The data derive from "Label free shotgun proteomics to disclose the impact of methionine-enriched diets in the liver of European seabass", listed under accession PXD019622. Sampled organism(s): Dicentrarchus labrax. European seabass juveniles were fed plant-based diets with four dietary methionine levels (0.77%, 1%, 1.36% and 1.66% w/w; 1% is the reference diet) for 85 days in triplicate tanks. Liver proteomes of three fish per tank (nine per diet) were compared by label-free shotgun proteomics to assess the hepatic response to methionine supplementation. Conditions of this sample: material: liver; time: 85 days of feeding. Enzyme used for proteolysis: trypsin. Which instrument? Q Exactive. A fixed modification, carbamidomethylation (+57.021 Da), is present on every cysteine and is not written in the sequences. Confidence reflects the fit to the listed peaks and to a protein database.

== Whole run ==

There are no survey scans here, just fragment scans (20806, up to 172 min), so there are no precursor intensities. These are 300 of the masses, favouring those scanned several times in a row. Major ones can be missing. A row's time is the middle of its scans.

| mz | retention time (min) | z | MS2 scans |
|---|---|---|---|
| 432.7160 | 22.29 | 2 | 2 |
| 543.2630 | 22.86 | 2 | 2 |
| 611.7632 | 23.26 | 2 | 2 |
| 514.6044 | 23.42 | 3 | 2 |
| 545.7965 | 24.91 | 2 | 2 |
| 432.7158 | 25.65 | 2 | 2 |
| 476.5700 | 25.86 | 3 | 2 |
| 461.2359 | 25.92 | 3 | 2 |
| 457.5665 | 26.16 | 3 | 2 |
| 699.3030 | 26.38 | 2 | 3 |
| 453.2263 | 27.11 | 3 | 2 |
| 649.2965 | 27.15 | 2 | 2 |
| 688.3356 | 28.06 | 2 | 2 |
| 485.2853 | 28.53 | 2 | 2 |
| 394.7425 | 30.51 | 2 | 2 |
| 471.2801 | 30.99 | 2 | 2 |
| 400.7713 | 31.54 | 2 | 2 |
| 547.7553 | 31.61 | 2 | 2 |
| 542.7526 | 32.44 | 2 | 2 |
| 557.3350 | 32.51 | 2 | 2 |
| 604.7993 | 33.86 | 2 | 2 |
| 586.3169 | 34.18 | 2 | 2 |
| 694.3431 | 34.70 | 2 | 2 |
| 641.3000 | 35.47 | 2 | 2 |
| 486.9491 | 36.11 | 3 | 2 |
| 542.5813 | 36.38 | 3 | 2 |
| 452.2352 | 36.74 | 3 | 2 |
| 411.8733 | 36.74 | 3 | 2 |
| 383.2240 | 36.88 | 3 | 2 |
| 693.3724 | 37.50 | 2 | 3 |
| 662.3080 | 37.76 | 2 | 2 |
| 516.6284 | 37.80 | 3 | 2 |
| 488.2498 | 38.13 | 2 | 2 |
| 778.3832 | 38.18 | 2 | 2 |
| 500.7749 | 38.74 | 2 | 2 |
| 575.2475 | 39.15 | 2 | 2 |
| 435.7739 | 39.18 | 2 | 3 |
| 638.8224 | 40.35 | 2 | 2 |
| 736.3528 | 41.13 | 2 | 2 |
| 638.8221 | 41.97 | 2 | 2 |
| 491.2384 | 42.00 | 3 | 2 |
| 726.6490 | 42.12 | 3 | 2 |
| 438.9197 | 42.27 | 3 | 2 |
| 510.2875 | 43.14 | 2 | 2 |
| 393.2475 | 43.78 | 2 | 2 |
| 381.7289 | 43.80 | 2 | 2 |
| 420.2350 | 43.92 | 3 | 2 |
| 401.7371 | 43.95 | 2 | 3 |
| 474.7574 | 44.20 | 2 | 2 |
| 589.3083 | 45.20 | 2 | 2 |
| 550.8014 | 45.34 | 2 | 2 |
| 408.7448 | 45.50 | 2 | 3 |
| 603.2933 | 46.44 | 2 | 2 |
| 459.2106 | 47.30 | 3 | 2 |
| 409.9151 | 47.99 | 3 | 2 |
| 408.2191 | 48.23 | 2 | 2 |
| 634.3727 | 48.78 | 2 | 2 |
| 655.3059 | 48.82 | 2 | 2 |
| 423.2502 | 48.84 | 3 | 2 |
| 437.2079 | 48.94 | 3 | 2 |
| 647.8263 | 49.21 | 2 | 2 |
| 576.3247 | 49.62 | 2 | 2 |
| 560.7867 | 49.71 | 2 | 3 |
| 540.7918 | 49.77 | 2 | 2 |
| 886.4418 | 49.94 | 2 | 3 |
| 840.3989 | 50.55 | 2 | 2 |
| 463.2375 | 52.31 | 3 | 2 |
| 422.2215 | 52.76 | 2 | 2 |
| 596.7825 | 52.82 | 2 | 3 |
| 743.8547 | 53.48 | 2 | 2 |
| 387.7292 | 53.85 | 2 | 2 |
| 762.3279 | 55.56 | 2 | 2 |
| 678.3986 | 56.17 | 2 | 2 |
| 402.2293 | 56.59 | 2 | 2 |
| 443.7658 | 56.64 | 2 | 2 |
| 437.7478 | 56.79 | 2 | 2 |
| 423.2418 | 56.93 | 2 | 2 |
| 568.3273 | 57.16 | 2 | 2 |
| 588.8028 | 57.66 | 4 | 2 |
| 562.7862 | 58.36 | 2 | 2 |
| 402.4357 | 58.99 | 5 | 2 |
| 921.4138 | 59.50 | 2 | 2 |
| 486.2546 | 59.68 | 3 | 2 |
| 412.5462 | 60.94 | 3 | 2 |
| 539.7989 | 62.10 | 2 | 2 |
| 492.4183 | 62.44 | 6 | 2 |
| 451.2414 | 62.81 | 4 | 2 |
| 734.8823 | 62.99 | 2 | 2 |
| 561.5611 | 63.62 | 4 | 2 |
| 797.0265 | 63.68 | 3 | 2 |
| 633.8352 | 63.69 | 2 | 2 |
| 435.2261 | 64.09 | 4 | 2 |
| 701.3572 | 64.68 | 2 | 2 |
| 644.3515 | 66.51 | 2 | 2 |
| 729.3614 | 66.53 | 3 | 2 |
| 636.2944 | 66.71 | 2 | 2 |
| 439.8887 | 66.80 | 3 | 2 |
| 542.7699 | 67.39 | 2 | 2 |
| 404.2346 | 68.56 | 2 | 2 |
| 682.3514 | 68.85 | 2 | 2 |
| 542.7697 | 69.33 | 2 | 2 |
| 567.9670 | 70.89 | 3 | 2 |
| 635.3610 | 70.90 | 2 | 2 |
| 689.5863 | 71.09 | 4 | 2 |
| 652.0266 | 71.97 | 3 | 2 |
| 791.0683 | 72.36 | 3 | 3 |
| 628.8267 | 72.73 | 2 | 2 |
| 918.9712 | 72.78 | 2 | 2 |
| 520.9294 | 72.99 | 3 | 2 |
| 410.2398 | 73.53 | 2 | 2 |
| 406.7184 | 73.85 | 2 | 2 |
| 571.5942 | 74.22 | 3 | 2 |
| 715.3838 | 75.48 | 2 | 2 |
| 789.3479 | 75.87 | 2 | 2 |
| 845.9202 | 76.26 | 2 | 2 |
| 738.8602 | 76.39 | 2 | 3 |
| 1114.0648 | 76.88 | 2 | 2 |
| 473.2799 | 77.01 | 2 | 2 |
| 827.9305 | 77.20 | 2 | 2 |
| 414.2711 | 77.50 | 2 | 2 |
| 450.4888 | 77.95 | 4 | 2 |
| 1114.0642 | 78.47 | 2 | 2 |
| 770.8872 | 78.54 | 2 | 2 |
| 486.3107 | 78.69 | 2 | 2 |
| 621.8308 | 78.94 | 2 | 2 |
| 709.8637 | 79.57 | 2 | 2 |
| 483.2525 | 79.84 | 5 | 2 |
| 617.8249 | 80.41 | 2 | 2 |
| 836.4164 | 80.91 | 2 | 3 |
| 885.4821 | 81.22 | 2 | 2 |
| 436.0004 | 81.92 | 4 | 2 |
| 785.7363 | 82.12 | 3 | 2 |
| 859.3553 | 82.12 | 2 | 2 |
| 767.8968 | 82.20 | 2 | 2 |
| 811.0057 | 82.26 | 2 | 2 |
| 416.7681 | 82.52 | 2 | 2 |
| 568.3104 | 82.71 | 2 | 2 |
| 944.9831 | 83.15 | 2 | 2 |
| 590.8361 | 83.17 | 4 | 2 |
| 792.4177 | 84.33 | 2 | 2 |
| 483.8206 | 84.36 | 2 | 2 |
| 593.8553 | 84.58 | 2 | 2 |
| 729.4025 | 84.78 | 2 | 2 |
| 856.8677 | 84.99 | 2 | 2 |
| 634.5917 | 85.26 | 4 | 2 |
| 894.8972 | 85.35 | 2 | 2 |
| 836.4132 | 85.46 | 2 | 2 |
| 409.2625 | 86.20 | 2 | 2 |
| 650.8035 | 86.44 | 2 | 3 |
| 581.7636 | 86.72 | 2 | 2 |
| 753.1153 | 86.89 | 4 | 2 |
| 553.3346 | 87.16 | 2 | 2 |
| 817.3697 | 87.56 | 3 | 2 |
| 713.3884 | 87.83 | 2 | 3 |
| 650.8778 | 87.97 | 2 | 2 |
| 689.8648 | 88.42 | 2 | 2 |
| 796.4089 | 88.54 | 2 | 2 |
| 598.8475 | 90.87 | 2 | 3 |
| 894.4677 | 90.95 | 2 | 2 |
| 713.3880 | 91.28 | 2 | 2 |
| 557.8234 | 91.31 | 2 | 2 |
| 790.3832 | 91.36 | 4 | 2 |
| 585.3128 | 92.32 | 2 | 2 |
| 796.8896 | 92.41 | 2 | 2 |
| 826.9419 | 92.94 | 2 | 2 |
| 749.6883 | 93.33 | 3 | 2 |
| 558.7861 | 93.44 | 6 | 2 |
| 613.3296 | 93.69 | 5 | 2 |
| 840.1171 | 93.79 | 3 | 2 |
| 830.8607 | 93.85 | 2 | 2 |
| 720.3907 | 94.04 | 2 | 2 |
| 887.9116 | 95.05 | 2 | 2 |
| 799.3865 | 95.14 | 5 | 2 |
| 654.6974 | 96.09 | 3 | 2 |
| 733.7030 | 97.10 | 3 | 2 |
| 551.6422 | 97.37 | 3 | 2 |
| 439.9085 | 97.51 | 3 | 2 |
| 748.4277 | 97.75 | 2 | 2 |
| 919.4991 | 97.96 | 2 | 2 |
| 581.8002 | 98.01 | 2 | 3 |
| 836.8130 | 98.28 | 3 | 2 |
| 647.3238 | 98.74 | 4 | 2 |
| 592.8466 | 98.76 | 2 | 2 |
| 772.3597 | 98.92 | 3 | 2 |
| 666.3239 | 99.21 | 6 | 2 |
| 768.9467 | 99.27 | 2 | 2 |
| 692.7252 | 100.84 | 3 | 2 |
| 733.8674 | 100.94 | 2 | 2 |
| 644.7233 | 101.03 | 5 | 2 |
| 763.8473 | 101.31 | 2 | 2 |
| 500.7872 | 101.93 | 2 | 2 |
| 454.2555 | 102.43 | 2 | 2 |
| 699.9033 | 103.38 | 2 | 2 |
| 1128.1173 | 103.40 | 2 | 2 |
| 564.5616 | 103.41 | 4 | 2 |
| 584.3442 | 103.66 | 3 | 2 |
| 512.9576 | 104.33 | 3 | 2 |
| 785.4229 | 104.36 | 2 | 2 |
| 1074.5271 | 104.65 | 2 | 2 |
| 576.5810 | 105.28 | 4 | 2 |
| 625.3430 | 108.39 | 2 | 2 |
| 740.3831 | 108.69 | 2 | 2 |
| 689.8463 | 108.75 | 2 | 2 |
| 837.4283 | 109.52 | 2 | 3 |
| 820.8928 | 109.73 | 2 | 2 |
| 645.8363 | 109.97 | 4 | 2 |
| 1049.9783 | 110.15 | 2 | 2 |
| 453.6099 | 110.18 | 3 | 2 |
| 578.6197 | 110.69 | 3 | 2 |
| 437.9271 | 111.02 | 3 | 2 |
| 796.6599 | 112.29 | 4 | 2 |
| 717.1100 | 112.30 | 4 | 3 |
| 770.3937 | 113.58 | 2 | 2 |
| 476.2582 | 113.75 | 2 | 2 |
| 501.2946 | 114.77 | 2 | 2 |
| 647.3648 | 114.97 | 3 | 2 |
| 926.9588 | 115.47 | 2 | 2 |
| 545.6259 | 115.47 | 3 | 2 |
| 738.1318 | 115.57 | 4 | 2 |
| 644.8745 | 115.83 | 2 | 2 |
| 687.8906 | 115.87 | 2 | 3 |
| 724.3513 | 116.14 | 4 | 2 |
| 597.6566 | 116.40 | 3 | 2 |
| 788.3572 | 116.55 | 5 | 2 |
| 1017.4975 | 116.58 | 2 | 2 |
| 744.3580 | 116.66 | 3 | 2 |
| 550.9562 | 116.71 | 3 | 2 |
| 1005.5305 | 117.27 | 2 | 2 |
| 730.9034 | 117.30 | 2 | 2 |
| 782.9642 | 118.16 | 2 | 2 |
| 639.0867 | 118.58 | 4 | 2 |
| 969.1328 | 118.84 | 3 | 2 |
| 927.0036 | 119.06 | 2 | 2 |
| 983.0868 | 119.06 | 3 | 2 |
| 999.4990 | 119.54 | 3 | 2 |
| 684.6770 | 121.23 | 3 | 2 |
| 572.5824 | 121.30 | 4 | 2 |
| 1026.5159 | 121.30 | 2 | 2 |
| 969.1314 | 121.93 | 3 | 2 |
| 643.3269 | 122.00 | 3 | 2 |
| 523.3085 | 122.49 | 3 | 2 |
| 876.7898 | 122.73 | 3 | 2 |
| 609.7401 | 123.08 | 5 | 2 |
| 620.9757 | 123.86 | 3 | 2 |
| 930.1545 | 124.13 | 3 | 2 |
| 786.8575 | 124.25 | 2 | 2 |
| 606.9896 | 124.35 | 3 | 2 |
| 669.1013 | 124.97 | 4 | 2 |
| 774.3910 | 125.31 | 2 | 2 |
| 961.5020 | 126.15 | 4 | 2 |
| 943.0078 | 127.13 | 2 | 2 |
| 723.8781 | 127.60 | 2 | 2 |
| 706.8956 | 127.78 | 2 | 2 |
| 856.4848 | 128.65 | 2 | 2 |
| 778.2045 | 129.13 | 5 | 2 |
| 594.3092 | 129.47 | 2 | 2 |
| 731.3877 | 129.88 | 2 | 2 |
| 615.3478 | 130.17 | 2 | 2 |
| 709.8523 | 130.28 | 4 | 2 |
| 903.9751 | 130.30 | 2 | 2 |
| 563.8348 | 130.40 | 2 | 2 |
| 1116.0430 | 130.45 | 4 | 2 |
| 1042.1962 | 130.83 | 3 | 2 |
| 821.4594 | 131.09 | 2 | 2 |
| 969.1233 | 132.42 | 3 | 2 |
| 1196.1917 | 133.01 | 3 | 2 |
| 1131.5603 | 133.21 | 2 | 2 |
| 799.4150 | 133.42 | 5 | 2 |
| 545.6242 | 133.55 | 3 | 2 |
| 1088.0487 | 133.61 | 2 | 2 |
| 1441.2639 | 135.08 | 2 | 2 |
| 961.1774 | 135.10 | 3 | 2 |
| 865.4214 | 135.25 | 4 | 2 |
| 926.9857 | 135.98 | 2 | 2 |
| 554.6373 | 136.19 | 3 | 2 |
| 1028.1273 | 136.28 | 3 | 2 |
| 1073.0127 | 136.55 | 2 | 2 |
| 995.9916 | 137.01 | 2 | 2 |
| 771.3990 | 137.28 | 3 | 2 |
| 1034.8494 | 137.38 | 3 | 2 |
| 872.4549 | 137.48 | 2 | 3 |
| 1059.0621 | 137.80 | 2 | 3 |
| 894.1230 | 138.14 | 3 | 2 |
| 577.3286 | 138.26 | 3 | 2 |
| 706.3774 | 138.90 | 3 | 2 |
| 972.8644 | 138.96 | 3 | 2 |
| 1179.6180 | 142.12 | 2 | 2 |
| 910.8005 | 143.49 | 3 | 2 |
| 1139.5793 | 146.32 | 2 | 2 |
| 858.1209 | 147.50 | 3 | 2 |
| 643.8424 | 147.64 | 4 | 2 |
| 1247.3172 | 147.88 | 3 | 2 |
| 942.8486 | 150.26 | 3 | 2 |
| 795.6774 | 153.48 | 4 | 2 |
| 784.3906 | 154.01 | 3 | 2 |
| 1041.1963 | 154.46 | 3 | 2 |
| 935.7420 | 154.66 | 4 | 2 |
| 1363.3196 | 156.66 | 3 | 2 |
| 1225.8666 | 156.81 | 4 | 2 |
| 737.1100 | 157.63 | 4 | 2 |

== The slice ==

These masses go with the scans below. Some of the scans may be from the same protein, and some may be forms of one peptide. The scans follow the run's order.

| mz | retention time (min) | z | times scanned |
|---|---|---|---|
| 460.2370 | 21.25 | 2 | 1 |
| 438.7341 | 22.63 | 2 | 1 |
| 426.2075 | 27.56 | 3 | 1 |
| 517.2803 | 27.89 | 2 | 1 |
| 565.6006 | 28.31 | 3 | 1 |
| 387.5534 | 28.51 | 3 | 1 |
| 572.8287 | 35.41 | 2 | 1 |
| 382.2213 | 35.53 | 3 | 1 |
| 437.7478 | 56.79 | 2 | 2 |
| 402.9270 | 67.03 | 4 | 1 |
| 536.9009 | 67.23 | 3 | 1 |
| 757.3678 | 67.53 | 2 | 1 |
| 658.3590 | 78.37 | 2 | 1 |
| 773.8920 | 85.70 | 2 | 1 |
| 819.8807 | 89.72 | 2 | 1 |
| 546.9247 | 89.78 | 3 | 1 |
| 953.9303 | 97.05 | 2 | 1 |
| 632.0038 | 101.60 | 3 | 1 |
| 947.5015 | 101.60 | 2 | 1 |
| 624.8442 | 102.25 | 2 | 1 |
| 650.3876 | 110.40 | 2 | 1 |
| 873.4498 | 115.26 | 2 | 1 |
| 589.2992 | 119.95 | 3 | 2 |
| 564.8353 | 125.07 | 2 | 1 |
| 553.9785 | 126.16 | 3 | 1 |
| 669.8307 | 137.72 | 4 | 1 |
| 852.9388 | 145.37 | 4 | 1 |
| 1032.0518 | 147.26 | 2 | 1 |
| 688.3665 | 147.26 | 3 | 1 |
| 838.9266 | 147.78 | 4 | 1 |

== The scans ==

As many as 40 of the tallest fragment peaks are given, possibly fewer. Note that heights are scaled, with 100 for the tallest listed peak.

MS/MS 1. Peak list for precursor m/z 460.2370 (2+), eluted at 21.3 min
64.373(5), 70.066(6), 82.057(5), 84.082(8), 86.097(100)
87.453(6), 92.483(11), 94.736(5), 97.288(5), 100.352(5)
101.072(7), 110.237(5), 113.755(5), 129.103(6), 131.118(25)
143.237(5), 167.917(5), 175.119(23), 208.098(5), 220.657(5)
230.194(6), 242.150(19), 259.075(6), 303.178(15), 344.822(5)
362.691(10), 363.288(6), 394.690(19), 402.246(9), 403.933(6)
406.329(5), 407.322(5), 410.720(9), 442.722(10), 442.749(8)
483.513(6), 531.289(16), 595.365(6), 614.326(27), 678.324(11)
Identified fragments:
y1 175.12
y2 303.18
y3 402.25
y4 531.29
y5 678.32
b2 242.15
y5-CH4SO 614.33
y6-H2O²⁺ 394.69
immonium L/I 86.10
immonium Q 101.07
Possible sequences:
  LQM[+15.9949]EVQR [0.99]
Protein: MSP domain-containing protein (A0A8C4H6X6)

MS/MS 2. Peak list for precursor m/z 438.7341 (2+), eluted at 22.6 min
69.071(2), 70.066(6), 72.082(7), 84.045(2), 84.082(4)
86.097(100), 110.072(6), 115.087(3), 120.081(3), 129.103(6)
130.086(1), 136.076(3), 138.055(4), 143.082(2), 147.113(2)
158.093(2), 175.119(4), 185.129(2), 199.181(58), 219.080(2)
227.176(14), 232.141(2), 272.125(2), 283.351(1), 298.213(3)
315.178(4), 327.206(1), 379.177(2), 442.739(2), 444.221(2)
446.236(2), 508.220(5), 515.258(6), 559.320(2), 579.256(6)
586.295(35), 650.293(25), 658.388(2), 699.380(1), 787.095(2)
Identified fragments:
y1 175.12
y2 232.14
y3 379.18
y4 508.22
y5 579.26
y6 650.29
b2 227.18
b3 298.21
y1-NH3 158.09
y3-CH4SO 315.18
y4-CH4SO 444.22
y5-CH4SO 515.26
y6-CH4SO 586.30
y7-CH4SO 699.38
a2 199.18
int AA-CO 115.09
int AA 143.08
int IA 185.13
int AAE 272.13
immonium E-H2O 84.05
immonium L/I 86.10
Possible sequences:
  LIAAEM[+15.9949]GR [0.99]
Protein: ethanolamine kinase (LOC127352879, A0A8P4G6S4)

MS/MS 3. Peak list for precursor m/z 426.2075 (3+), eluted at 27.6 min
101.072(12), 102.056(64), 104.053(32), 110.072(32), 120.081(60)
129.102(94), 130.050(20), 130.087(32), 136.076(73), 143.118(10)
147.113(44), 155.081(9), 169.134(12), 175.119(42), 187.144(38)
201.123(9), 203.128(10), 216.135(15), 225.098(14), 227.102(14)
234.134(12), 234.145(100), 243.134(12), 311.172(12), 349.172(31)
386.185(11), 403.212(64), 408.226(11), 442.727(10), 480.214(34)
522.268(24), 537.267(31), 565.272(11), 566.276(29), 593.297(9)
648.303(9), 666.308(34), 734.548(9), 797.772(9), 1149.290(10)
Identified fragments:
y1 147.11
y2 234.15
y3 349.17
y4 480.21
y5 593.30
y1-H2O 129.10
y1-NH3 130.09
y2-H2O 216.14
b3-H2O 311.17
b4-H2O 408.23
b5-H2O 537.27
b6-H2O 666.31
a1 102.06
int PE 227.10
int EL 243.13
immonium M 104.05
Possible sequences:
  EAKPEELMDSK [0.99]
Protein: MSP domain-containing protein (A0A8C4H6X6)

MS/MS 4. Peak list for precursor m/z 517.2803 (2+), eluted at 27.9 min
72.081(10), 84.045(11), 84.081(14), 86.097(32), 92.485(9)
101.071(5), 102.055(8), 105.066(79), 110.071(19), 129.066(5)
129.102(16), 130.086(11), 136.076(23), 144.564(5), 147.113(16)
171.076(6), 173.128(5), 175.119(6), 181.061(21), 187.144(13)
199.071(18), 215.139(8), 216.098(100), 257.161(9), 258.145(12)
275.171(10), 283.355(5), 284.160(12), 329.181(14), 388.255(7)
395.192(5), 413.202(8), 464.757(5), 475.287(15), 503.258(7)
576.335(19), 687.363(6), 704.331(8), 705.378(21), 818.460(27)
Identified fragments:
y1 147.11
y2 275.17
y3 388.26
y4 475.29
y5 576.34
y6 705.38
y7 818.46
b2 216.10
b3 329.18
y1-H2O 129.10
y1-NH3 130.09
y2-H2O 257.16
y2-NH3 258.15
y6-H2O 687.36
y8-H2O²⁺ 464.76
b2-NH3 199.07
immonium E-H2O 84.05
immonium K-NH3 84.08
immonium L/I 86.10
immonium Q 101.07
immonium E 102.06
Possible sequences:
  SQLETSLQK [0.99]
Protein: Aldo-keto reductase family 7, member A3 (aflatoxin aldehyde reductase) (akr7a3, A0A8P4GHN6)

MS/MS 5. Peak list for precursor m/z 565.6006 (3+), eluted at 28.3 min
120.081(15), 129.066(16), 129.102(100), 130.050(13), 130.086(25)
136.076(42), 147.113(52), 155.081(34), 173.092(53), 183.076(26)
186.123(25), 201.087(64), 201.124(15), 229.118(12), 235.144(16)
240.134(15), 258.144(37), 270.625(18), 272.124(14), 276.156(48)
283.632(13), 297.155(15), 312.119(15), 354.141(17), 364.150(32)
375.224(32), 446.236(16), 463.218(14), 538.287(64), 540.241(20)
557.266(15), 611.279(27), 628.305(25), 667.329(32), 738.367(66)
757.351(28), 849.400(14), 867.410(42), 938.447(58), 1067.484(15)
Identified fragments:
y1 147.11
y2 276.16
y3 375.22
y4 538.29
y5 667.33
y6 738.37
y7 867.41
y8 938.45
y9 1067.48
b2 186.12
b5 557.27
b6 628.31
b7 757.35
y1-H2O 129.10
y1-NH3 130.09
y2-H2O 258.14
y7-H2O 849.40
b3-H2O 297.16
b5-NH3 540.24
b5-NH3²⁺ 270.63
b6-NH3 611.28
int AE-CO 173.09
int AE-H2O 183.08
int AE 201.09
int VE-CO 201.12
int VE 229.12
int AEA 272.12
int AEY 364.15
int AEYV 463.22
immonium Y 136.08
Possible sequences:
  GKENQAEAEAEYVEK [0.99]
Protein: Propionyl-CoA carboxylase beta chain, mitochondrial (pccb, A0A8C4H9D3)

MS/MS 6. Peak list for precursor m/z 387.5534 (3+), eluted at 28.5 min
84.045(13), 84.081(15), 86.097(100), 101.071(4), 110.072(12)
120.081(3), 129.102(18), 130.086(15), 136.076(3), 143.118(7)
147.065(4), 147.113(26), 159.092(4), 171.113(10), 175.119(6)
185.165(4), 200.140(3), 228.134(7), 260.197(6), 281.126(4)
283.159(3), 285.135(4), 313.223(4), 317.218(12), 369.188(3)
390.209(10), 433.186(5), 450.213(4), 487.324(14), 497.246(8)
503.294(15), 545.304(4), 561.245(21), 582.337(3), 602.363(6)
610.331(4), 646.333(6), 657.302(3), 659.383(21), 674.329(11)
Identified fragments:
y1 147.11
y2 260.20
y3 317.22
y5 487.32
b3 433.19
b4 561.25
b4²⁺ 281.13
b5 674.33
y1-H2O 129.10
y1-NH3 130.09
b3-CH4SO 369.19
b4-CH4SO 497.25
b5-CH4SO 610.33
b5-NH3 657.30
a5 646.33
int VA-CO 143.12
int VA 171.11
int VAG 228.13
immonium E-H2O 84.05
immonium K-NH3 84.08
immonium L/I 86.10
immonium Q 101.07
Possible sequences:
  M[+15.9949]REQLVAGLK [0.99]
Protein: Aspartate aminotransferase (LOC127351628, A0A8C4EX55)

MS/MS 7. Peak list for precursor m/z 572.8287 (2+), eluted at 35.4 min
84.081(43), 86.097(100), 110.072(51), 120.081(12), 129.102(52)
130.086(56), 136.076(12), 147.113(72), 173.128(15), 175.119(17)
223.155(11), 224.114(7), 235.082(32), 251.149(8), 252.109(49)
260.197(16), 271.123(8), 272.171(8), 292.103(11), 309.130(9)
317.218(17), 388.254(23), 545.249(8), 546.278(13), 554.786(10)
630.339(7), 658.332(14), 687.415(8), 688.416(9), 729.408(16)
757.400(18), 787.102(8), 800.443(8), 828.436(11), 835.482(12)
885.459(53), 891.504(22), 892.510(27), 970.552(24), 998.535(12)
Against scan 6, the neutral mass is about 16.00 Da lighter. Shared peaks include scan 6's y1, y2 and y3. Shifted by that mass: that scan's b4 to 545.25, b5 to 658.33.
Identified fragments:
y1 147.11
y2 260.20
y3 317.22
y4 388.25
b4 545.25
b5 658.33
b6 757.40
b7 828.44
b8 885.46
b9 998.54
y1-H2O 129.10
y1-NH3 130.09
b2-NH3 271.12
a5 630.34
a6 729.41
a7 800.44
a9 970.55
immonium K-NH3 84.08
immonium L/I 86.10
Possible sequences:
  MREQLVAGLK [0.99]
Protein: Aspartate aminotransferase (LOC127351628, A0A8C4EX55)

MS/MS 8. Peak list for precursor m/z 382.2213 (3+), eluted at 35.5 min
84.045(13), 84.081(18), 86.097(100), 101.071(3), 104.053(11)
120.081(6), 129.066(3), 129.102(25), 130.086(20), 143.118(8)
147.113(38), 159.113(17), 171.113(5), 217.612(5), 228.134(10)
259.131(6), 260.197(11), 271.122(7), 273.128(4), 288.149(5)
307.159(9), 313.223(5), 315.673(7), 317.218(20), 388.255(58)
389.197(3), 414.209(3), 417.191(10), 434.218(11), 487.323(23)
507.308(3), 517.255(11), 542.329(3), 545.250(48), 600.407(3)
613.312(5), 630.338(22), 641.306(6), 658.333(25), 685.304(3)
The same neutral mass as scan 7, at another charge and at about the same time. The peaks in common include that scan's b4, b5, y1, y2, y3 and y4.
Identified fragments:
y1 147.11
y2 260.20
y3 317.22
y3²⁺ 159.11
y4 388.26
y5 487.32
y6 600.41
y9²⁺ 507.31
b2 288.15
b3 417.19
b4 545.25
b4²⁺ 273.13
b5 658.33
y1-H2O 129.10
y1-NH3 130.09
b2-NH3 271.12
b5-NH3 641.31
a3 389.20
a4 517.26
a5 630.34
int AG 129.07
int VA-CO 143.12
int VA 171.11
int VAG 228.13
int REQ 414.21
immonium E-H2O 84.05
immonium K-NH3 84.08
immonium L/I 86.10
immonium Q 101.07
immonium M 104.05
Possible sequences:
  MREQLVAGLK [0.99]
Protein: Aspartate aminotransferase (LOC127351628, A0A8C4EX55)

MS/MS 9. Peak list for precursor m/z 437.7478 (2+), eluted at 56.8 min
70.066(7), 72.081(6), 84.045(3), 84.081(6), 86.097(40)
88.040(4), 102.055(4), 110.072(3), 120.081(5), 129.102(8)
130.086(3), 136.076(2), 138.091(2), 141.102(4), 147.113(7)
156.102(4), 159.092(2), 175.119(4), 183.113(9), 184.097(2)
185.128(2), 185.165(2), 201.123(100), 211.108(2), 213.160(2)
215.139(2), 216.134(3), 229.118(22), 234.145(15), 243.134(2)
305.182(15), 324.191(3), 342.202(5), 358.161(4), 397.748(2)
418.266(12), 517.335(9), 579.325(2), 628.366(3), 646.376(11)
Identified fragments:
y1 147.11
y2 234.15
y3 305.18
y4 418.27
y5 517.34
y6 646.38
b2 229.12
b3 358.16
y1-H2O 129.10
y1-NH3 130.09
y2-H2O 216.13
y6-H2O 628.37
b2-H2O 211.11
a1 88.04
a2 201.12
int LA 185.13
int VL-CO 185.17
int VL 213.16
int LE-CO 215.14
int LE 243.13
int LEV-H2O 324.19
int LEV 342.20
immonium V 72.08
immonium E-H2O 84.05
immonium K-NH3 84.08
immonium L/I 86.10
immonium E 102.06
Possible sequences:
  DLEVLASK [0.99]
Protein: Propionyl-CoA carboxylase beta chain, mitochondrial (pccb, A0A8C4H9D3)

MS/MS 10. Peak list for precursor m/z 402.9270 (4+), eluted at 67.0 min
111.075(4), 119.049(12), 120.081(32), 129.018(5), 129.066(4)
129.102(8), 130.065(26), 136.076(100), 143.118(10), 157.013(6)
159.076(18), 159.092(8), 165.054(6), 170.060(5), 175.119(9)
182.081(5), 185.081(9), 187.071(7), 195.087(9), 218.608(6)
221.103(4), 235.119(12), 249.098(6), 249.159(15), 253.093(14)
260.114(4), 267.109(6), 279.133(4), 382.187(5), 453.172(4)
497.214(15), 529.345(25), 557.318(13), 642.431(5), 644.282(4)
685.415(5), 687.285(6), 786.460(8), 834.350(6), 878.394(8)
Identified fragments:
y1 182.08
y2 279.13
b2 187.07
b4 453.17
b6 687.29
b7 834.35
a2 159.08
int PHF 382.19
int PFHD 497.21
immonium F 120.08
immonium Y 136.08
Possible sequences:
  DAEHPHFPFHDPY [0.99]
Protein: alcohol dehydrogenase (NADP(+)) (akr1a1a, A0A8P4KB92)

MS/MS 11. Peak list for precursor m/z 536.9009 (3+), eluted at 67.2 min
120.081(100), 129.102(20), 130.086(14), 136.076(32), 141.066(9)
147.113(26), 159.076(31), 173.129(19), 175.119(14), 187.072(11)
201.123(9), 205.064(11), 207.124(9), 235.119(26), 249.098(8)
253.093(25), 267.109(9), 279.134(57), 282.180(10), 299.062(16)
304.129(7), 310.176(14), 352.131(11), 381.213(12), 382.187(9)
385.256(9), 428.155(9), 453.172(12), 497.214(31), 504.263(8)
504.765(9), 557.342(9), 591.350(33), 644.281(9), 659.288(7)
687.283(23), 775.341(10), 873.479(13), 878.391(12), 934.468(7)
The same neutral mass as scan 10, in a different charge state and at about the same time. The peaks in common include scan 10's b2, b4, b6 and y2.
Identified fragments:
y2 279.13
y6 775.34
b2 187.07
b4 453.17
b6 687.28
a2 159.08
a6 659.29
int PHF 382.19
int PFHD 497.21
immonium F 120.08
immonium Y 136.08
Possible sequences:
  DAEHPHFPFHDPY [0.90]
Protein: alcohol dehydrogenase (NADP(+)) (akr1a1a, A0A8P4KB92)

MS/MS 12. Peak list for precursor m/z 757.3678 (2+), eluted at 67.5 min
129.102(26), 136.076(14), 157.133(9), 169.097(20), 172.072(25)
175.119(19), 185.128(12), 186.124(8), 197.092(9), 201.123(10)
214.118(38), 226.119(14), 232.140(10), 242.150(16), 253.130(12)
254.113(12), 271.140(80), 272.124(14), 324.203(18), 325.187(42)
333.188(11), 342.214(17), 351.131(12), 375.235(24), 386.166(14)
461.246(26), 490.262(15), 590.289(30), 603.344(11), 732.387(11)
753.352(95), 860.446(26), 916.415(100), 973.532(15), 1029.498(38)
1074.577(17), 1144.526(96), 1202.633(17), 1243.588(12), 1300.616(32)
Identified fragments:
y1 175.12
y2 232.14
y3 333.19
y4 461.25
y5 590.29
y6 753.35
y7 916.42
y8 1029.50
y9 1144.53
y10 1243.59
y11 1300.62
b2 214.12
b3 271.14
b2-NH3 197.09
b3-H2O 253.13
b3-NH3 254.11
a2 186.12
int NG 172.07
int GVD 272.12
int NGVD 386.17
immonium Y 136.08
Possible sequences:
  VNGVDLYYEQTGR [0.99]
Protein: AB hydrolase-1 domain-containing protein (bphl, A0A8P4G775)

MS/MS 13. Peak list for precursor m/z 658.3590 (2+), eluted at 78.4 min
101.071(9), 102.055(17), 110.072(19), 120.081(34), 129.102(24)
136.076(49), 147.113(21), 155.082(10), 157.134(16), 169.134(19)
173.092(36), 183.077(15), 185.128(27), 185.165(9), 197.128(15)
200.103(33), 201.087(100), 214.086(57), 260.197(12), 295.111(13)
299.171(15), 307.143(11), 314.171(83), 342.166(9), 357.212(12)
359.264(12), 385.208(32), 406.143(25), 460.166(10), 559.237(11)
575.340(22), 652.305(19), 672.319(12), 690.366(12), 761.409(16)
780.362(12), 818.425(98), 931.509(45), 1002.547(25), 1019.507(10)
Identified fragments:
y1 147.11
y2 260.20
y3 359.26
y5 575.34
y6 690.37
y7 761.41
y8 818.43
y9 931.51
y10 1002.55
b2 201.09
b3 314.17
b4 385.21
y1-H2O 129.10
b2-H2O 183.08
a2 173.09
a4 357.21
int LA-CO 157.13
int LA 185.13
immonium E 102.06
Possible sequences:
  AELALGADSEVLK [0.99]
Protein: Aspartate aminotransferase (LOC127351628, A0A8C4EX55)

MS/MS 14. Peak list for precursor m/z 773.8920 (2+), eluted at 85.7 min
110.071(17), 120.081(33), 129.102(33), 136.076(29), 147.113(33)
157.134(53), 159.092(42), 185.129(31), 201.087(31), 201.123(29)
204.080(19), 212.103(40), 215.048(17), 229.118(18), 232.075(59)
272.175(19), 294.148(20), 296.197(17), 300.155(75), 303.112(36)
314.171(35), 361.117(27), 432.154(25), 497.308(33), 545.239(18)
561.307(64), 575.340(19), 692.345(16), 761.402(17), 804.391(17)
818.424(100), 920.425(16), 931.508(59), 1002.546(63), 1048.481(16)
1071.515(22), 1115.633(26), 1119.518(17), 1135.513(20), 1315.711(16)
Relative to scan 13, the neutral mass is about 231.07 Da heavier. Recurring here: scan 13's y1, y5, y7, y8, y9 and y10. Moved by the same mass: scan 13's b2 to 432.15 (b4 here), b3 to 545.24 (b5 here).
Identified fragments:
y1 147.11
y5 575.34
y7 761.40
y8 818.42
y9 931.51
y10 1002.55
y11 1115.63
y13 1315.71
b2 232.08
b3 303.11
b4 432.15
b5 545.24
y1-H2O 129.10
a2 204.08
int AEL 314.17
int CAE 361.12
Possible sequences:
  ACAELALGADSEVLK [0.99]
Protein: Aspartate aminotransferase (LOC127351628, A0A8C4EX55)

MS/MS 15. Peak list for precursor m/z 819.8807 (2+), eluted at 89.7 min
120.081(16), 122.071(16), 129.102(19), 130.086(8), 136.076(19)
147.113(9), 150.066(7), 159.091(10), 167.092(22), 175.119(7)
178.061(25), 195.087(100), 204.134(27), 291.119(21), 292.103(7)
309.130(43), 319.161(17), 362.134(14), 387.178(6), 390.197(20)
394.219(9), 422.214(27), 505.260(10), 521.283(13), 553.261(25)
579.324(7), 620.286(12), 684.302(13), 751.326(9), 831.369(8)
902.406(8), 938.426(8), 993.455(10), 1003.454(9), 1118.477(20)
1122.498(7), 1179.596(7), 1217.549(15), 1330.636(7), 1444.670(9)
Identified fragments:
y1 147.11
y2 204.13
y3 319.16
y4 390.20
y5 553.26
y6 684.30
y7 831.37
y8 902.41
y9 1003.45
y10 1118.48
y11 1217.55
y12 1330.64
y13 1444.67
b2 195.09
b3 309.13
b4 422.21
b5 521.28
y1-H2O 129.10
y1-NH3 130.09
b3-H2O 291.12
b3-NH3 292.10
a2 167.09
a4 394.22
immonium F 120.08
immonium Y 136.08
Possible sequences:
  GHNLVDTAFMYADGK [0.99]
Protein: Aldo-keto reductase family 7, member A3 (aflatoxin aldehyde reductase) (akr7a3, A0A8P4GHN6)

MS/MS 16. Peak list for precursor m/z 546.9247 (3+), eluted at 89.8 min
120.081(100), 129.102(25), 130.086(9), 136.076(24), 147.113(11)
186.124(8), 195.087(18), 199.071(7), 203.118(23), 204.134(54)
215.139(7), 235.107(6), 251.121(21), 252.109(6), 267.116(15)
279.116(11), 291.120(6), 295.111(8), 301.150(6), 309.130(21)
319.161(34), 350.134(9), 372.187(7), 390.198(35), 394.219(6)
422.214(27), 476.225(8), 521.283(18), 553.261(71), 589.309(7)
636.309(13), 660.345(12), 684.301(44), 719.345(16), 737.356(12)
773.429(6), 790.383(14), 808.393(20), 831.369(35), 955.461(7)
The same neutral mass as scan 15, at another charge and at about the same time. Recurring here: scan 15's b5, y1, y2, y3, y4, y5, y6 and y7.
Identified fragments:
y1 147.11
y2 204.13
y3 319.16
y4 390.20
y5 553.26
y6 684.30
y7 831.37
b2 195.09
b3 309.13
b4 422.21
b5 521.28
b6 636.31
b7 737.36
b8 808.39
b9 955.46
y1-H2O 129.10
y1-NH3 130.09
y2-H2O 186.12
y3-H2O 301.15
y4-H2O 372.19
b3-H2O 291.12
b7-H2O 719.35
b8-H2O 790.38
a4 394.22
int YA 235.11
int FM-CO 251.12
int HN 252.11
int MY-CO 267.12
int FM 279.12
int MY 295.11
int YAD 350.13
immonium F 120.08
immonium Y 136.08
Possible sequences:
  GHNLVDTAFMYADGK [0.99]
Protein: Aldo-keto reductase family 7, member A3 (aflatoxin aldehyde reductase) (akr7a3, A0A8P4GHN6)

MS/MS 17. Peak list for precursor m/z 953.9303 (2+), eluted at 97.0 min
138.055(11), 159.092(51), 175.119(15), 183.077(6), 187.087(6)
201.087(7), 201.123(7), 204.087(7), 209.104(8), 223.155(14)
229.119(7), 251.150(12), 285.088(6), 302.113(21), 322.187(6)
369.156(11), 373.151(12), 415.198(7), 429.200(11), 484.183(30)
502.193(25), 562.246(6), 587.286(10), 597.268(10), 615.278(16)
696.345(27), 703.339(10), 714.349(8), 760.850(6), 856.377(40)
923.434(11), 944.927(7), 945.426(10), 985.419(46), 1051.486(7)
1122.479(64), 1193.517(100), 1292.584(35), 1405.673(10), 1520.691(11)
Identified fragments:
y1 175.12
y2 322.19
y5 696.35
y6 856.38
y7 985.42
y8 1122.48
y9 1193.52
y9²⁺ 597.27
y10 1292.58
y11 1405.67
y11²⁺ 703.34
y12 1520.69
y12²⁺ 760.85
b2 201.09
b4 502.19
b5 615.28
b6 714.35
b9 1051.49
b2-H2O 183.08
b3-H2O 369.16
b4-H2O 484.18
a5 587.29
prec-H2O²⁺ 944.93
prec-NH3²⁺ 945.43
int DL-CO 201.12
int AH 209.10
int DL 229.12
int WD 302.11
int AWD 373.15
int WDL 415.20
immonium W 159.09
Possible sequences:
  EAWDLVAHECPNYFR [0.99]
Protein: Aldo-keto reductase family 7, member A3 (aflatoxin aldehyde reductase) (akr7a3, A0A8P4GHN6)

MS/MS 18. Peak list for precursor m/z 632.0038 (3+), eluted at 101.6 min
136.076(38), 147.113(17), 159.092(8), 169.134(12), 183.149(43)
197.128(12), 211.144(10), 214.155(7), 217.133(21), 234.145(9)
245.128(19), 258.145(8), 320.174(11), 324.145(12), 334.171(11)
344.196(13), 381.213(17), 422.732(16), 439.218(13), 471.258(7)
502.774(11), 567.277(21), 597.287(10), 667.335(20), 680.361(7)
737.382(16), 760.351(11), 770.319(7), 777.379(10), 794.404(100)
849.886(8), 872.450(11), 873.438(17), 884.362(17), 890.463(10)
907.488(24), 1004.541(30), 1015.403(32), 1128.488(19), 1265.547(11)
Identified fragments:
y1 147.11
y2 234.15
y3 381.21
y5 567.28
y6 680.36
y7 737.38
y8 794.40
y9 907.49
y10 1004.54
y10²⁺ 502.77
b6 777.38
b7 890.46
b5-NH3 597.29
b6-NH3 760.35
b7-H2O 872.45
b7-NH3 873.44
a2 214.16
int LP-CO 183.15
int LP 211.14
int KE 258.15
immonium Y 136.08
Possible sequences:
  QLDKEYLPIGGLGEFSK [0.99]
Protein: Aspartate aminotransferase (LOC127351628, A0A8C4EX55)

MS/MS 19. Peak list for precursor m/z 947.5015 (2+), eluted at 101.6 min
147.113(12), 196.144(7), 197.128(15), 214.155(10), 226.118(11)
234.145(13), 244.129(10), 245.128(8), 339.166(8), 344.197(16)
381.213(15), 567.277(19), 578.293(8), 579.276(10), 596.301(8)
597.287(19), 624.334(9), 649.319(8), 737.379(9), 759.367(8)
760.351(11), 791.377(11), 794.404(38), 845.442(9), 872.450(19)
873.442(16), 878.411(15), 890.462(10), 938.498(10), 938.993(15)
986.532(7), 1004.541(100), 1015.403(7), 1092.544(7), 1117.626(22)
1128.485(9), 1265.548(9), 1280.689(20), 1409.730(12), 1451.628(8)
The same neutral mass as scan 18, at another charge and at about the same time. Shared peaks include scan 18's b7, y1, y2, y3, y5, y7, y8 and y10.
Identified fragments:
y1 147.11
y2 234.15
y3 381.21
y5 567.28
y7 737.38
y8 794.40
y10 1004.54
y11 1117.63
y12 1280.69
y13 1409.73
b7 890.46
y10-H2O 986.53
b3-H2O 339.17
b5-H2O 596.30
b5-NH3 597.29
b6-H2O 759.37
b6-NH3 760.35
b7-H2O 872.45
b7-NH3 873.44
a2 214.16
prec-H2O²⁺ 938.50
prec-NH3²⁺ 938.99
int DK 244.13
Possible sequences:
  QLDKEYLPIGGLGEFSK [0.99]
Protein: Aspartate aminotransferase (LOC127351628, A0A8C4EX55)

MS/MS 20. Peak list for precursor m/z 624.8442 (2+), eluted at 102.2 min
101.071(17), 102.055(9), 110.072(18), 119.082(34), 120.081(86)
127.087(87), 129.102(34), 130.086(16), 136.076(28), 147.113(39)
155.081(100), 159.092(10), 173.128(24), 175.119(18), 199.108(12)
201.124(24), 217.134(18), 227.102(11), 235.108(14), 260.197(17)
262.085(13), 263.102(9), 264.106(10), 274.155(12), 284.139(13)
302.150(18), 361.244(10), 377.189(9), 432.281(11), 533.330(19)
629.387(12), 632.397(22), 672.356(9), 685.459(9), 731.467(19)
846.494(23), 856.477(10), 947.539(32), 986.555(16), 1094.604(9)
Identified fragments:
y1 147.11
y2 260.20
y3 361.24
y4 432.28
y5 533.33
y6 632.40
y7 731.47
y8 846.49
y9 947.54
y10 1094.60
b2 155.08
b3 302.15
y1-H2O 129.10
y1-NH3 130.09
b3-H2O 284.14
a2 127.09
a3 274.16
int VT-CO 173.13
int VT 201.12
immonium F 120.08
Possible sequences:
  GPFTDVVTATLK [0.99]
Protein: MSP domain-containing protein (A0A8C4H6X6)

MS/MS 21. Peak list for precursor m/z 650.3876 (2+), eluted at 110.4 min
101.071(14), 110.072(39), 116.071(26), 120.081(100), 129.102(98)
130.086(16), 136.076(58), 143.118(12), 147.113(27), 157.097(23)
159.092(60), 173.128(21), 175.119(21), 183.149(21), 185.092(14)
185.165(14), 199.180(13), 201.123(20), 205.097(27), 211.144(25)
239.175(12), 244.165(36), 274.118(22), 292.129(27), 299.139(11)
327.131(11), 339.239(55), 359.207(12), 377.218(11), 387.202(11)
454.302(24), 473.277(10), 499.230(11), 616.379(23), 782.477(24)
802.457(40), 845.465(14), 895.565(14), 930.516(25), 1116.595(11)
Identified fragments:
y1 116.07
y2 244.17
y4 454.30
y7 782.48
y8 895.57
b2 205.10
b3 292.13
y3-H2O 339.24
b3-H2O 274.12
b4-H2O 387.20
immonium Q 101.07
immonium F 120.08
Possible sequences:
  FGSLLSIQPIKP [0.99]
Protein: Serine/threonine-protein phosphatase 2A activator (ptpa, A0A8C4EYI6)
Probably co-isolated: SPWQWSLIQR (2+), giving y1 175.12, b2 185.09, b4 499.23, y5 616.38, y6 802.46, y7 930.52, y8 1116.60

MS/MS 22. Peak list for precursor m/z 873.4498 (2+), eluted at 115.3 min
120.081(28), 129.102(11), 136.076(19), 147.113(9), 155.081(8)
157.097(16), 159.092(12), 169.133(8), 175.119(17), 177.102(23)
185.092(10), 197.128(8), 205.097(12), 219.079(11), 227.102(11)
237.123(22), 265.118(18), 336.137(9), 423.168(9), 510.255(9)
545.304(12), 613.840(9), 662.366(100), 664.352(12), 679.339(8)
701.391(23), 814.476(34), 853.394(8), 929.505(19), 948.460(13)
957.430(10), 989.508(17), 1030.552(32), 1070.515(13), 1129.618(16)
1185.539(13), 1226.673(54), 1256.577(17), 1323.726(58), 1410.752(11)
Identified fragments:
y1 175.12
y4 545.30
y6 701.39
y7 814.48
y8 929.51
y9 1030.55
y10 1129.62
y11 1226.67
y11²⁺ 613.84
y12 1323.73
y12²⁺ 662.37
y13 1410.75
b2 205.10
b3 336.14
b4 423.17
a2 177.10
int GV-CO 129.10
int GV 157.10
int PV-CO 169.13
int SP 185.09
int PV 197.13
int MS 219.08
int PPVTD 510.26
immonium F 120.08
Possible sequences:
  GFMSPPVTDIGVLQER [0.99]
Protein: Oxygen-dependent coproporphyrinogen-III oxidase, mitochondrial (cpox, A0A8P4G6V9)

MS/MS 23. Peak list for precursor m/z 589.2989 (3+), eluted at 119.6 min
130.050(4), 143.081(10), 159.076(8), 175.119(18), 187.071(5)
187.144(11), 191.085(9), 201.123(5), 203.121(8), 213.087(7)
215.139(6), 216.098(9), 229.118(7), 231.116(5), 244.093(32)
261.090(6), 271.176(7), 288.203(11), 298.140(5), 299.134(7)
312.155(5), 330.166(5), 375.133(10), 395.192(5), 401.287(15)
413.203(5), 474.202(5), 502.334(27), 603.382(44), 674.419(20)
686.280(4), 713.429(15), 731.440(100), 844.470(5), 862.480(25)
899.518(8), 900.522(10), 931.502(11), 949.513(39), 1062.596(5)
Identified fragments: -
Possible sequences: no reliable match

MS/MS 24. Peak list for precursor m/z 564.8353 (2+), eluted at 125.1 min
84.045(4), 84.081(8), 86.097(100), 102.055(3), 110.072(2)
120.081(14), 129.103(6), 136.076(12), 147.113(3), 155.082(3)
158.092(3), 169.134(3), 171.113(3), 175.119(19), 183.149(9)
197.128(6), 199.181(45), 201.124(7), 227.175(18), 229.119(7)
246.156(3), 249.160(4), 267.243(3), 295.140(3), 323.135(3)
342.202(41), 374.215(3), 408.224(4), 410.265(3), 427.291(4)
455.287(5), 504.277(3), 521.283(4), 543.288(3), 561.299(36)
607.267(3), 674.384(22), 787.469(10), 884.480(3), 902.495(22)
Identified fragments:
y1 175.12
y4 504.28
y5 561.30
y6 674.38
y7 787.47
y8 902.50
b2 227.18
b3 342.20
b4 455.29
y1-NH3 158.09
y5-H2O 543.29
y8-H2O 884.48
a2 199.18
a4 427.29
int LG 171.11
int LD-CO 201.12
int LD 229.12
immonium L/I 86.10
Possible sequences:
  LLDLLGTLDR [0.99]
Protein: Serine/threonine-protein phosphatase 2A activator (ptpa, A0A8C4EYI6)

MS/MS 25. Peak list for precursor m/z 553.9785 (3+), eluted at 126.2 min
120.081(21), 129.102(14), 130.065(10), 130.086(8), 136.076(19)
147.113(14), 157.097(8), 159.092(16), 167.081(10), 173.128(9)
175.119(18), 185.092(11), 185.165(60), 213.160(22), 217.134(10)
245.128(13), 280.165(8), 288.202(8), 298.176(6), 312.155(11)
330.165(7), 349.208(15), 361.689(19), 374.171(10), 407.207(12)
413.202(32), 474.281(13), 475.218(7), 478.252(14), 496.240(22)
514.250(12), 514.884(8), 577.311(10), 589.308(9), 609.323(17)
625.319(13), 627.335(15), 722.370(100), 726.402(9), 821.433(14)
Identified fragments:
y1 147.11
y3 349.21
y4 478.25
y5 625.32
y6 722.37
y6²⁺ 361.69
y7 821.43
b2 213.16
b7 726.40
y1-H2O 129.10
y1-NH3 130.09
a2 185.17
int PS-CO 157.10
int PS-H2O 167.08
int PS 185.09
int PF-CO 217.13
int PF 245.13
int PSL-H2O 280.17
int PSL 298.18
int LDT-H2O 312.16
int LDT 330.17
int PFE 374.17
int PSLD 413.20
int PFET 475.22
int PSLDT 514.25
int PSLDTI 627.34
immonium F 120.08
Possible sequences:
  LVPSLDTIVPFETTK [0.99]
Protein: Propionyl-CoA carboxylase beta chain, mitochondrial (pccb, A0A8C4H9D3)

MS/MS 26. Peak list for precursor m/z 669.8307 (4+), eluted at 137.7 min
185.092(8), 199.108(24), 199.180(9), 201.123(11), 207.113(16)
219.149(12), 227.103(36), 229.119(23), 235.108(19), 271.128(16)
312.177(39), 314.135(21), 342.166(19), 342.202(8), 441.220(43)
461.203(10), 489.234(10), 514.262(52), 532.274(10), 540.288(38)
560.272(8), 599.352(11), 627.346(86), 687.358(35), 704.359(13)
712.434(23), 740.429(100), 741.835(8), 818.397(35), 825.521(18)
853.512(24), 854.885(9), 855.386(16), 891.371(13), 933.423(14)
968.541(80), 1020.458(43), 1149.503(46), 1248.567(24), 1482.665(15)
Identified fragments:
y2 312.18
y3 441.22
y4 540.29
y5 687.36
y6 818.40
y7 933.42
y8 1020.46
y9 1149.50
y10 1248.57
y12 1482.67
y12²⁺ 741.84
y14²⁺ 854.89
b4 514.26
b5 627.35
b6 740.43
b7 853.51
b8 968.54
a5 599.35
a6 712.43
a7 825.52
int PE-CO 199.11
int VE-CO 201.12
int SF-CO 207.11
int PE 227.10
int VE 229.12
int SF 235.11
int PES 314.14
int VEL 342.20
int PESF 461.20
int PESFV 560.27
y14²⁺ 13C 855.39
Possible sequences:
  ERVELLLDPESFVESDMFVEHR [0.98]
Protein: Propionyl-CoA carboxylase beta chain, mitochondrial (pccb, A0A8C4H9D3)

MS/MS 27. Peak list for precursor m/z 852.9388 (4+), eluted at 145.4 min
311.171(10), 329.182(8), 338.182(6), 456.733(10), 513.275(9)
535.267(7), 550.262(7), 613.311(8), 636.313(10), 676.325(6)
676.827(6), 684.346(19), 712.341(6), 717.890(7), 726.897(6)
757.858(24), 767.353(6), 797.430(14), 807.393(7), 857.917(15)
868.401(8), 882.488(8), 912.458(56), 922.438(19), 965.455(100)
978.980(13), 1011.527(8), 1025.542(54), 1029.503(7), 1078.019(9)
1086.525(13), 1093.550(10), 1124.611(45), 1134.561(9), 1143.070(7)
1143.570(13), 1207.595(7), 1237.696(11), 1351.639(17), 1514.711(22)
Identified fragments:
y5 535.27
y6 636.31
y7 767.35
y8 868.40
y9 965.46
y10 1093.55
y11 1207.60
y13 1351.64
y13²⁺ 676.33
y14 1514.71
y14²⁺ 757.86
y15²⁺ 807.39
y16²⁺ 857.92
y17²⁺ 922.44
y18²⁺ 978.98
y19²⁺ 1029.50
y20²⁺ 1086.53
y21²⁺ 1143.07
b3 338.18
b5 613.31
b6 684.35
b7 797.43
b8 912.46
b8²⁺ 456.73
b9 1025.54
b9²⁺ 513.28
b10 1124.61
b11 1237.70
b13²⁺ 726.90
b28³⁺ 1011.53
y20-NH3²⁺ 1078.02
y21-NH3²⁺ 1134.56
b13-H2O²⁺ 717.89
int LNT-H2O 311.17
int LNT 329.18
y13²⁺ 13C 676.83
y21²⁺ 13C 1143.57
Possible sequences:
  LSHFQAIDLVLNTLETVYGSNKPTMTSAAMR [0.99]
Protein: Aldo-keto reductase family 7, member A3 (aflatoxin aldehyde reductase) (akr7a3, A0A8P4GHN6)

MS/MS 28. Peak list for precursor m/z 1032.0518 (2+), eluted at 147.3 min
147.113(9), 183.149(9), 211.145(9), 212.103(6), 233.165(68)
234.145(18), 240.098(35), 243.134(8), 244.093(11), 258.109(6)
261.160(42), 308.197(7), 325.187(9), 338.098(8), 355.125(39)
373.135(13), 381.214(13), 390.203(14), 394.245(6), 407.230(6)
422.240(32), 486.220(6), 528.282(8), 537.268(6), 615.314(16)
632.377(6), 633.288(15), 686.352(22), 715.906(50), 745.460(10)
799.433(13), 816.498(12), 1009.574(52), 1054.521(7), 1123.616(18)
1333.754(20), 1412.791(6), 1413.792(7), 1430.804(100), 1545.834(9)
Identified fragments:
y1 147.11
y2 234.15
y3 381.21
y4 528.28
y5 615.31
y6 686.35
y7 799.43
y9 1009.57
y10 1123.62
y12 1333.75
y13 1430.80
y13²⁺ 715.91
y14 1545.83
b2 261.16
b3 390.20
b5 633.29
b9 1054.52
y13-H2O 1412.79
a2 233.17
int PL-CO 183.15
int PL 211.15
int NP 212.10
int EQ-H2O 240.10
int LE 243.13
int QD 244.09
int EQ 258.11
int PPL 308.20
int PLN 325.19
int EQD-H2O 355.13
int EQD 373.14
int PPLN 422.24
int LEQD 486.22
int PPLNPL 632.38
y13-H2O 13C 1413.79
Possible sequences:
  FLEQDPPLNPLLASFFSK [0.90]
Protein: Protein phosphatase 6 regulatory subunit 2 (ppp6r2a, A0A8P4KSE6)

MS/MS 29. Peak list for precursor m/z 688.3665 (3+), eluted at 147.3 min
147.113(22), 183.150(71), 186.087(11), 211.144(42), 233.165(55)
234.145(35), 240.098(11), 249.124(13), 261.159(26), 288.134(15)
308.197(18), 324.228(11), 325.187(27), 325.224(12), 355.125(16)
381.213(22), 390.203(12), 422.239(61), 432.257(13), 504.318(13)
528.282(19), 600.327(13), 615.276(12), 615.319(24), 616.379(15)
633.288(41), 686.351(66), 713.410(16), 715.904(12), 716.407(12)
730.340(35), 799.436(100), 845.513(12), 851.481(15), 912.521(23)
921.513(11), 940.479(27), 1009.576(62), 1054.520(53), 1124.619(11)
Same neutral mass as scan 28, in a different charge state and at about the same time. The peaks in common include scan 28's y2, y3, y4, y5, y6, y7, y9 and y13²⁺.
Identified fragments:
y1 147.11
y2 234.15
y3 381.21
y4 528.28
y5 615.32
y6 686.35
y7 799.44
y8 912.52
y9 1009.58
y13²⁺ 715.90
b2 261.16
b3 390.20
b5 633.29
b6 730.34
b8 940.48
b9 1054.52
b5-H2O 615.28
a2 233.17
int PL-CO 183.15
int PL 211.14
int PPL 308.20
int PLL 324.23
int PLN 325.19
int PPLN 422.24
y13²⁺ 13C 716.41
Possible sequences:
  FLEQDPPLNPLLASFFSK [0.99]
Protein: Protein phosphatase 6 regulatory subunit 2 (ppp6r2a, A0A8P4KSE6)

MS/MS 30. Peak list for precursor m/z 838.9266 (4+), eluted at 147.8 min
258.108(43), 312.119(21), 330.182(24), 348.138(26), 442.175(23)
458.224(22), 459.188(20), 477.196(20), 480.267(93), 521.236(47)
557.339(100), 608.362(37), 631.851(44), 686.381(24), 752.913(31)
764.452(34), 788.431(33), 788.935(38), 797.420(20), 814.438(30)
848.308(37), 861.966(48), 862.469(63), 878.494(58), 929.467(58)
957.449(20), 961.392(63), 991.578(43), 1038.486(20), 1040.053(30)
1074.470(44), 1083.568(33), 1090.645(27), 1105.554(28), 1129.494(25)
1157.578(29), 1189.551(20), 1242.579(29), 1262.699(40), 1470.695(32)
Identified fragments:
y4 480.27
y5 608.36
y7 764.45
y8 878.49
y9 991.58
y10 1090.65
y12 1262.70
y12²⁺ 631.85
y14²⁺ 752.91
y15²⁺ 788.43
y16²⁺ 861.97
y20²⁺ 1040.05
y21²⁺ 1083.57
b3 258.11
b9 848.31
b10 961.39
b11 1074.47
b5-H2O 442.18
y15²⁺ 13C 788.94
y16²⁺ 13C 862.47
Possible sequences:
  EGAMAESGDIILSGAEVFAELGDVINGVKPAHR [0.99]
Protein: Ketimine reductase mu-crystallin (CRYM, E6ZGP4)

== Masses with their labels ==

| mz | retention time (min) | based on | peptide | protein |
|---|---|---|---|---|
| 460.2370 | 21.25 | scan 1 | LQM[+15.9949]EVQR | MSP domain-containing protein (A0A8C4H6X6) |
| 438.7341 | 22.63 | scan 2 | LIAAEM[+15.9949]GR | ethanolamine kinase (A0A8P4G6S4) |
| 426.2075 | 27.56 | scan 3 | EAKPEELMDSK | MSP domain-containing protein (A0A8C4H6X6) |
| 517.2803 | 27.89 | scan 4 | SQLETSLQK | akr7a3 |
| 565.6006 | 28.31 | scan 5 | GKENQAEAEAEYVEK | pccb |
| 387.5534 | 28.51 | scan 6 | M[+15.9949]REQLVAGLK | Aspartate aminotransferase (A0A8C4EX55) |
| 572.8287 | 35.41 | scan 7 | MREQLVAGLK | Aspartate aminotransferase (A0A8C4EX55) |
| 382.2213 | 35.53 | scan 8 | MREQLVAGLK | Aspartate aminotransferase (A0A8C4EX55) |
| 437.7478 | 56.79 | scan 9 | DLEVLASK | pccb |
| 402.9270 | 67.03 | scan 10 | DAEHPHFPFHDPY | akr1a1a |
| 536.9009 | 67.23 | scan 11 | DAEHPHFPFHDPY | akr1a1a |
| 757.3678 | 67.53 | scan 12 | VNGVDLYYEQTGR | bphl |
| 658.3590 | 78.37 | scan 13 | AELALGADSEVLK | Aspartate aminotransferase (A0A8C4EX55) |
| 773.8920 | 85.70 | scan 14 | ACAELALGADSEVLK | Aspartate aminotransferase (A0A8C4EX55) |
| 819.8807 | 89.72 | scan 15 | GHNLVDTAFMYADGK | akr7a3 |
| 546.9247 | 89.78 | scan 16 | GHNLVDTAFMYADGK | akr7a3 |
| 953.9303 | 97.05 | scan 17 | EAWDLVAHECPNYFR | akr7a3 |
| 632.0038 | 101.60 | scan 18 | QLDKEYLPIGGLGEFSK | Aspartate aminotransferase (A0A8C4EX55) |
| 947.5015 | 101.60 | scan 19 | QLDKEYLPIGGLGEFSK | Aspartate aminotransferase (A0A8C4EX55) |
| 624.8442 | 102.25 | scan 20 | GPFTDVVTATLK | MSP domain-containing protein (A0A8C4H6X6) |
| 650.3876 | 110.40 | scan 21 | FGSLLSIQPIKP | ptpa |
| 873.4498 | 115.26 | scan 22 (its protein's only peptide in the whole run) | GFMSPPVTDIGVLQER | cpox (rests on one peptide) |
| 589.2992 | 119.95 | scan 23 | unassigned | - |
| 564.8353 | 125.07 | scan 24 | LLDLLGTLDR | ptpa |
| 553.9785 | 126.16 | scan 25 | LVPSLDTIVPFETTK | pccb |
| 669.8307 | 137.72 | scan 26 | ERVELLLDPESFVESDMFVEHR | pccb |
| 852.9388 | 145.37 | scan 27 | LSHFQAIDLVLNTLETVYGSNKPTMTSAAMR | akr7a3 |
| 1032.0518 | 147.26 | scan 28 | FLEQDPPLNPLLASFFSK | ppp6r2a |
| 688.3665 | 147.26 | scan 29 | FLEQDPPLNPLLASFFSK | ppp6r2a |
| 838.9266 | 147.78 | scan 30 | EGAMAESGDIILSGAEVFAELGDVINGVKPAHR | CRYM |

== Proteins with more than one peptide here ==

- Scans 1, 3 and 20: 3 peptides of MSP domain-containing protein (A0A8C4H6X6). These scans cover residues 13-24, 101-111 and 170-176 of its 239 residues.
- Scans 4, 15, 16, 17 and 27: 4 peptides of Aldo-keto reductase family 7, member A3 (aflatoxin aldehyde reductase) (akr7a3, A0A8P4GHN6). These scans cover residues 71-85, 120-128, 266-296 and 344-358 of its 358 residues.
- Scans 5, 9, 25 and 26: 4 peptides of Propionyl-CoA carboxylase beta chain, mitochondrial (pccb, A0A8C4H9D3). These scans cover residues 89-110, 319-333, 496-510 and 539-546 of its 560 residues.
- Scans 6, 7, 8, 13, 14, 18 and 19: 4 peptides of Aspartate aminotransferase (LOC127351628, A0A8C4EX55). These scans cover residues 90-121 and 353-362 of its 429 residues.
- Scans 21 and 24: 2 peptides of Serine/threonine-protein phosphatase 2A activator (ptpa, A0A8C4EYI6). These scans cover residues 91-100 and 325-336 of its 336 residues.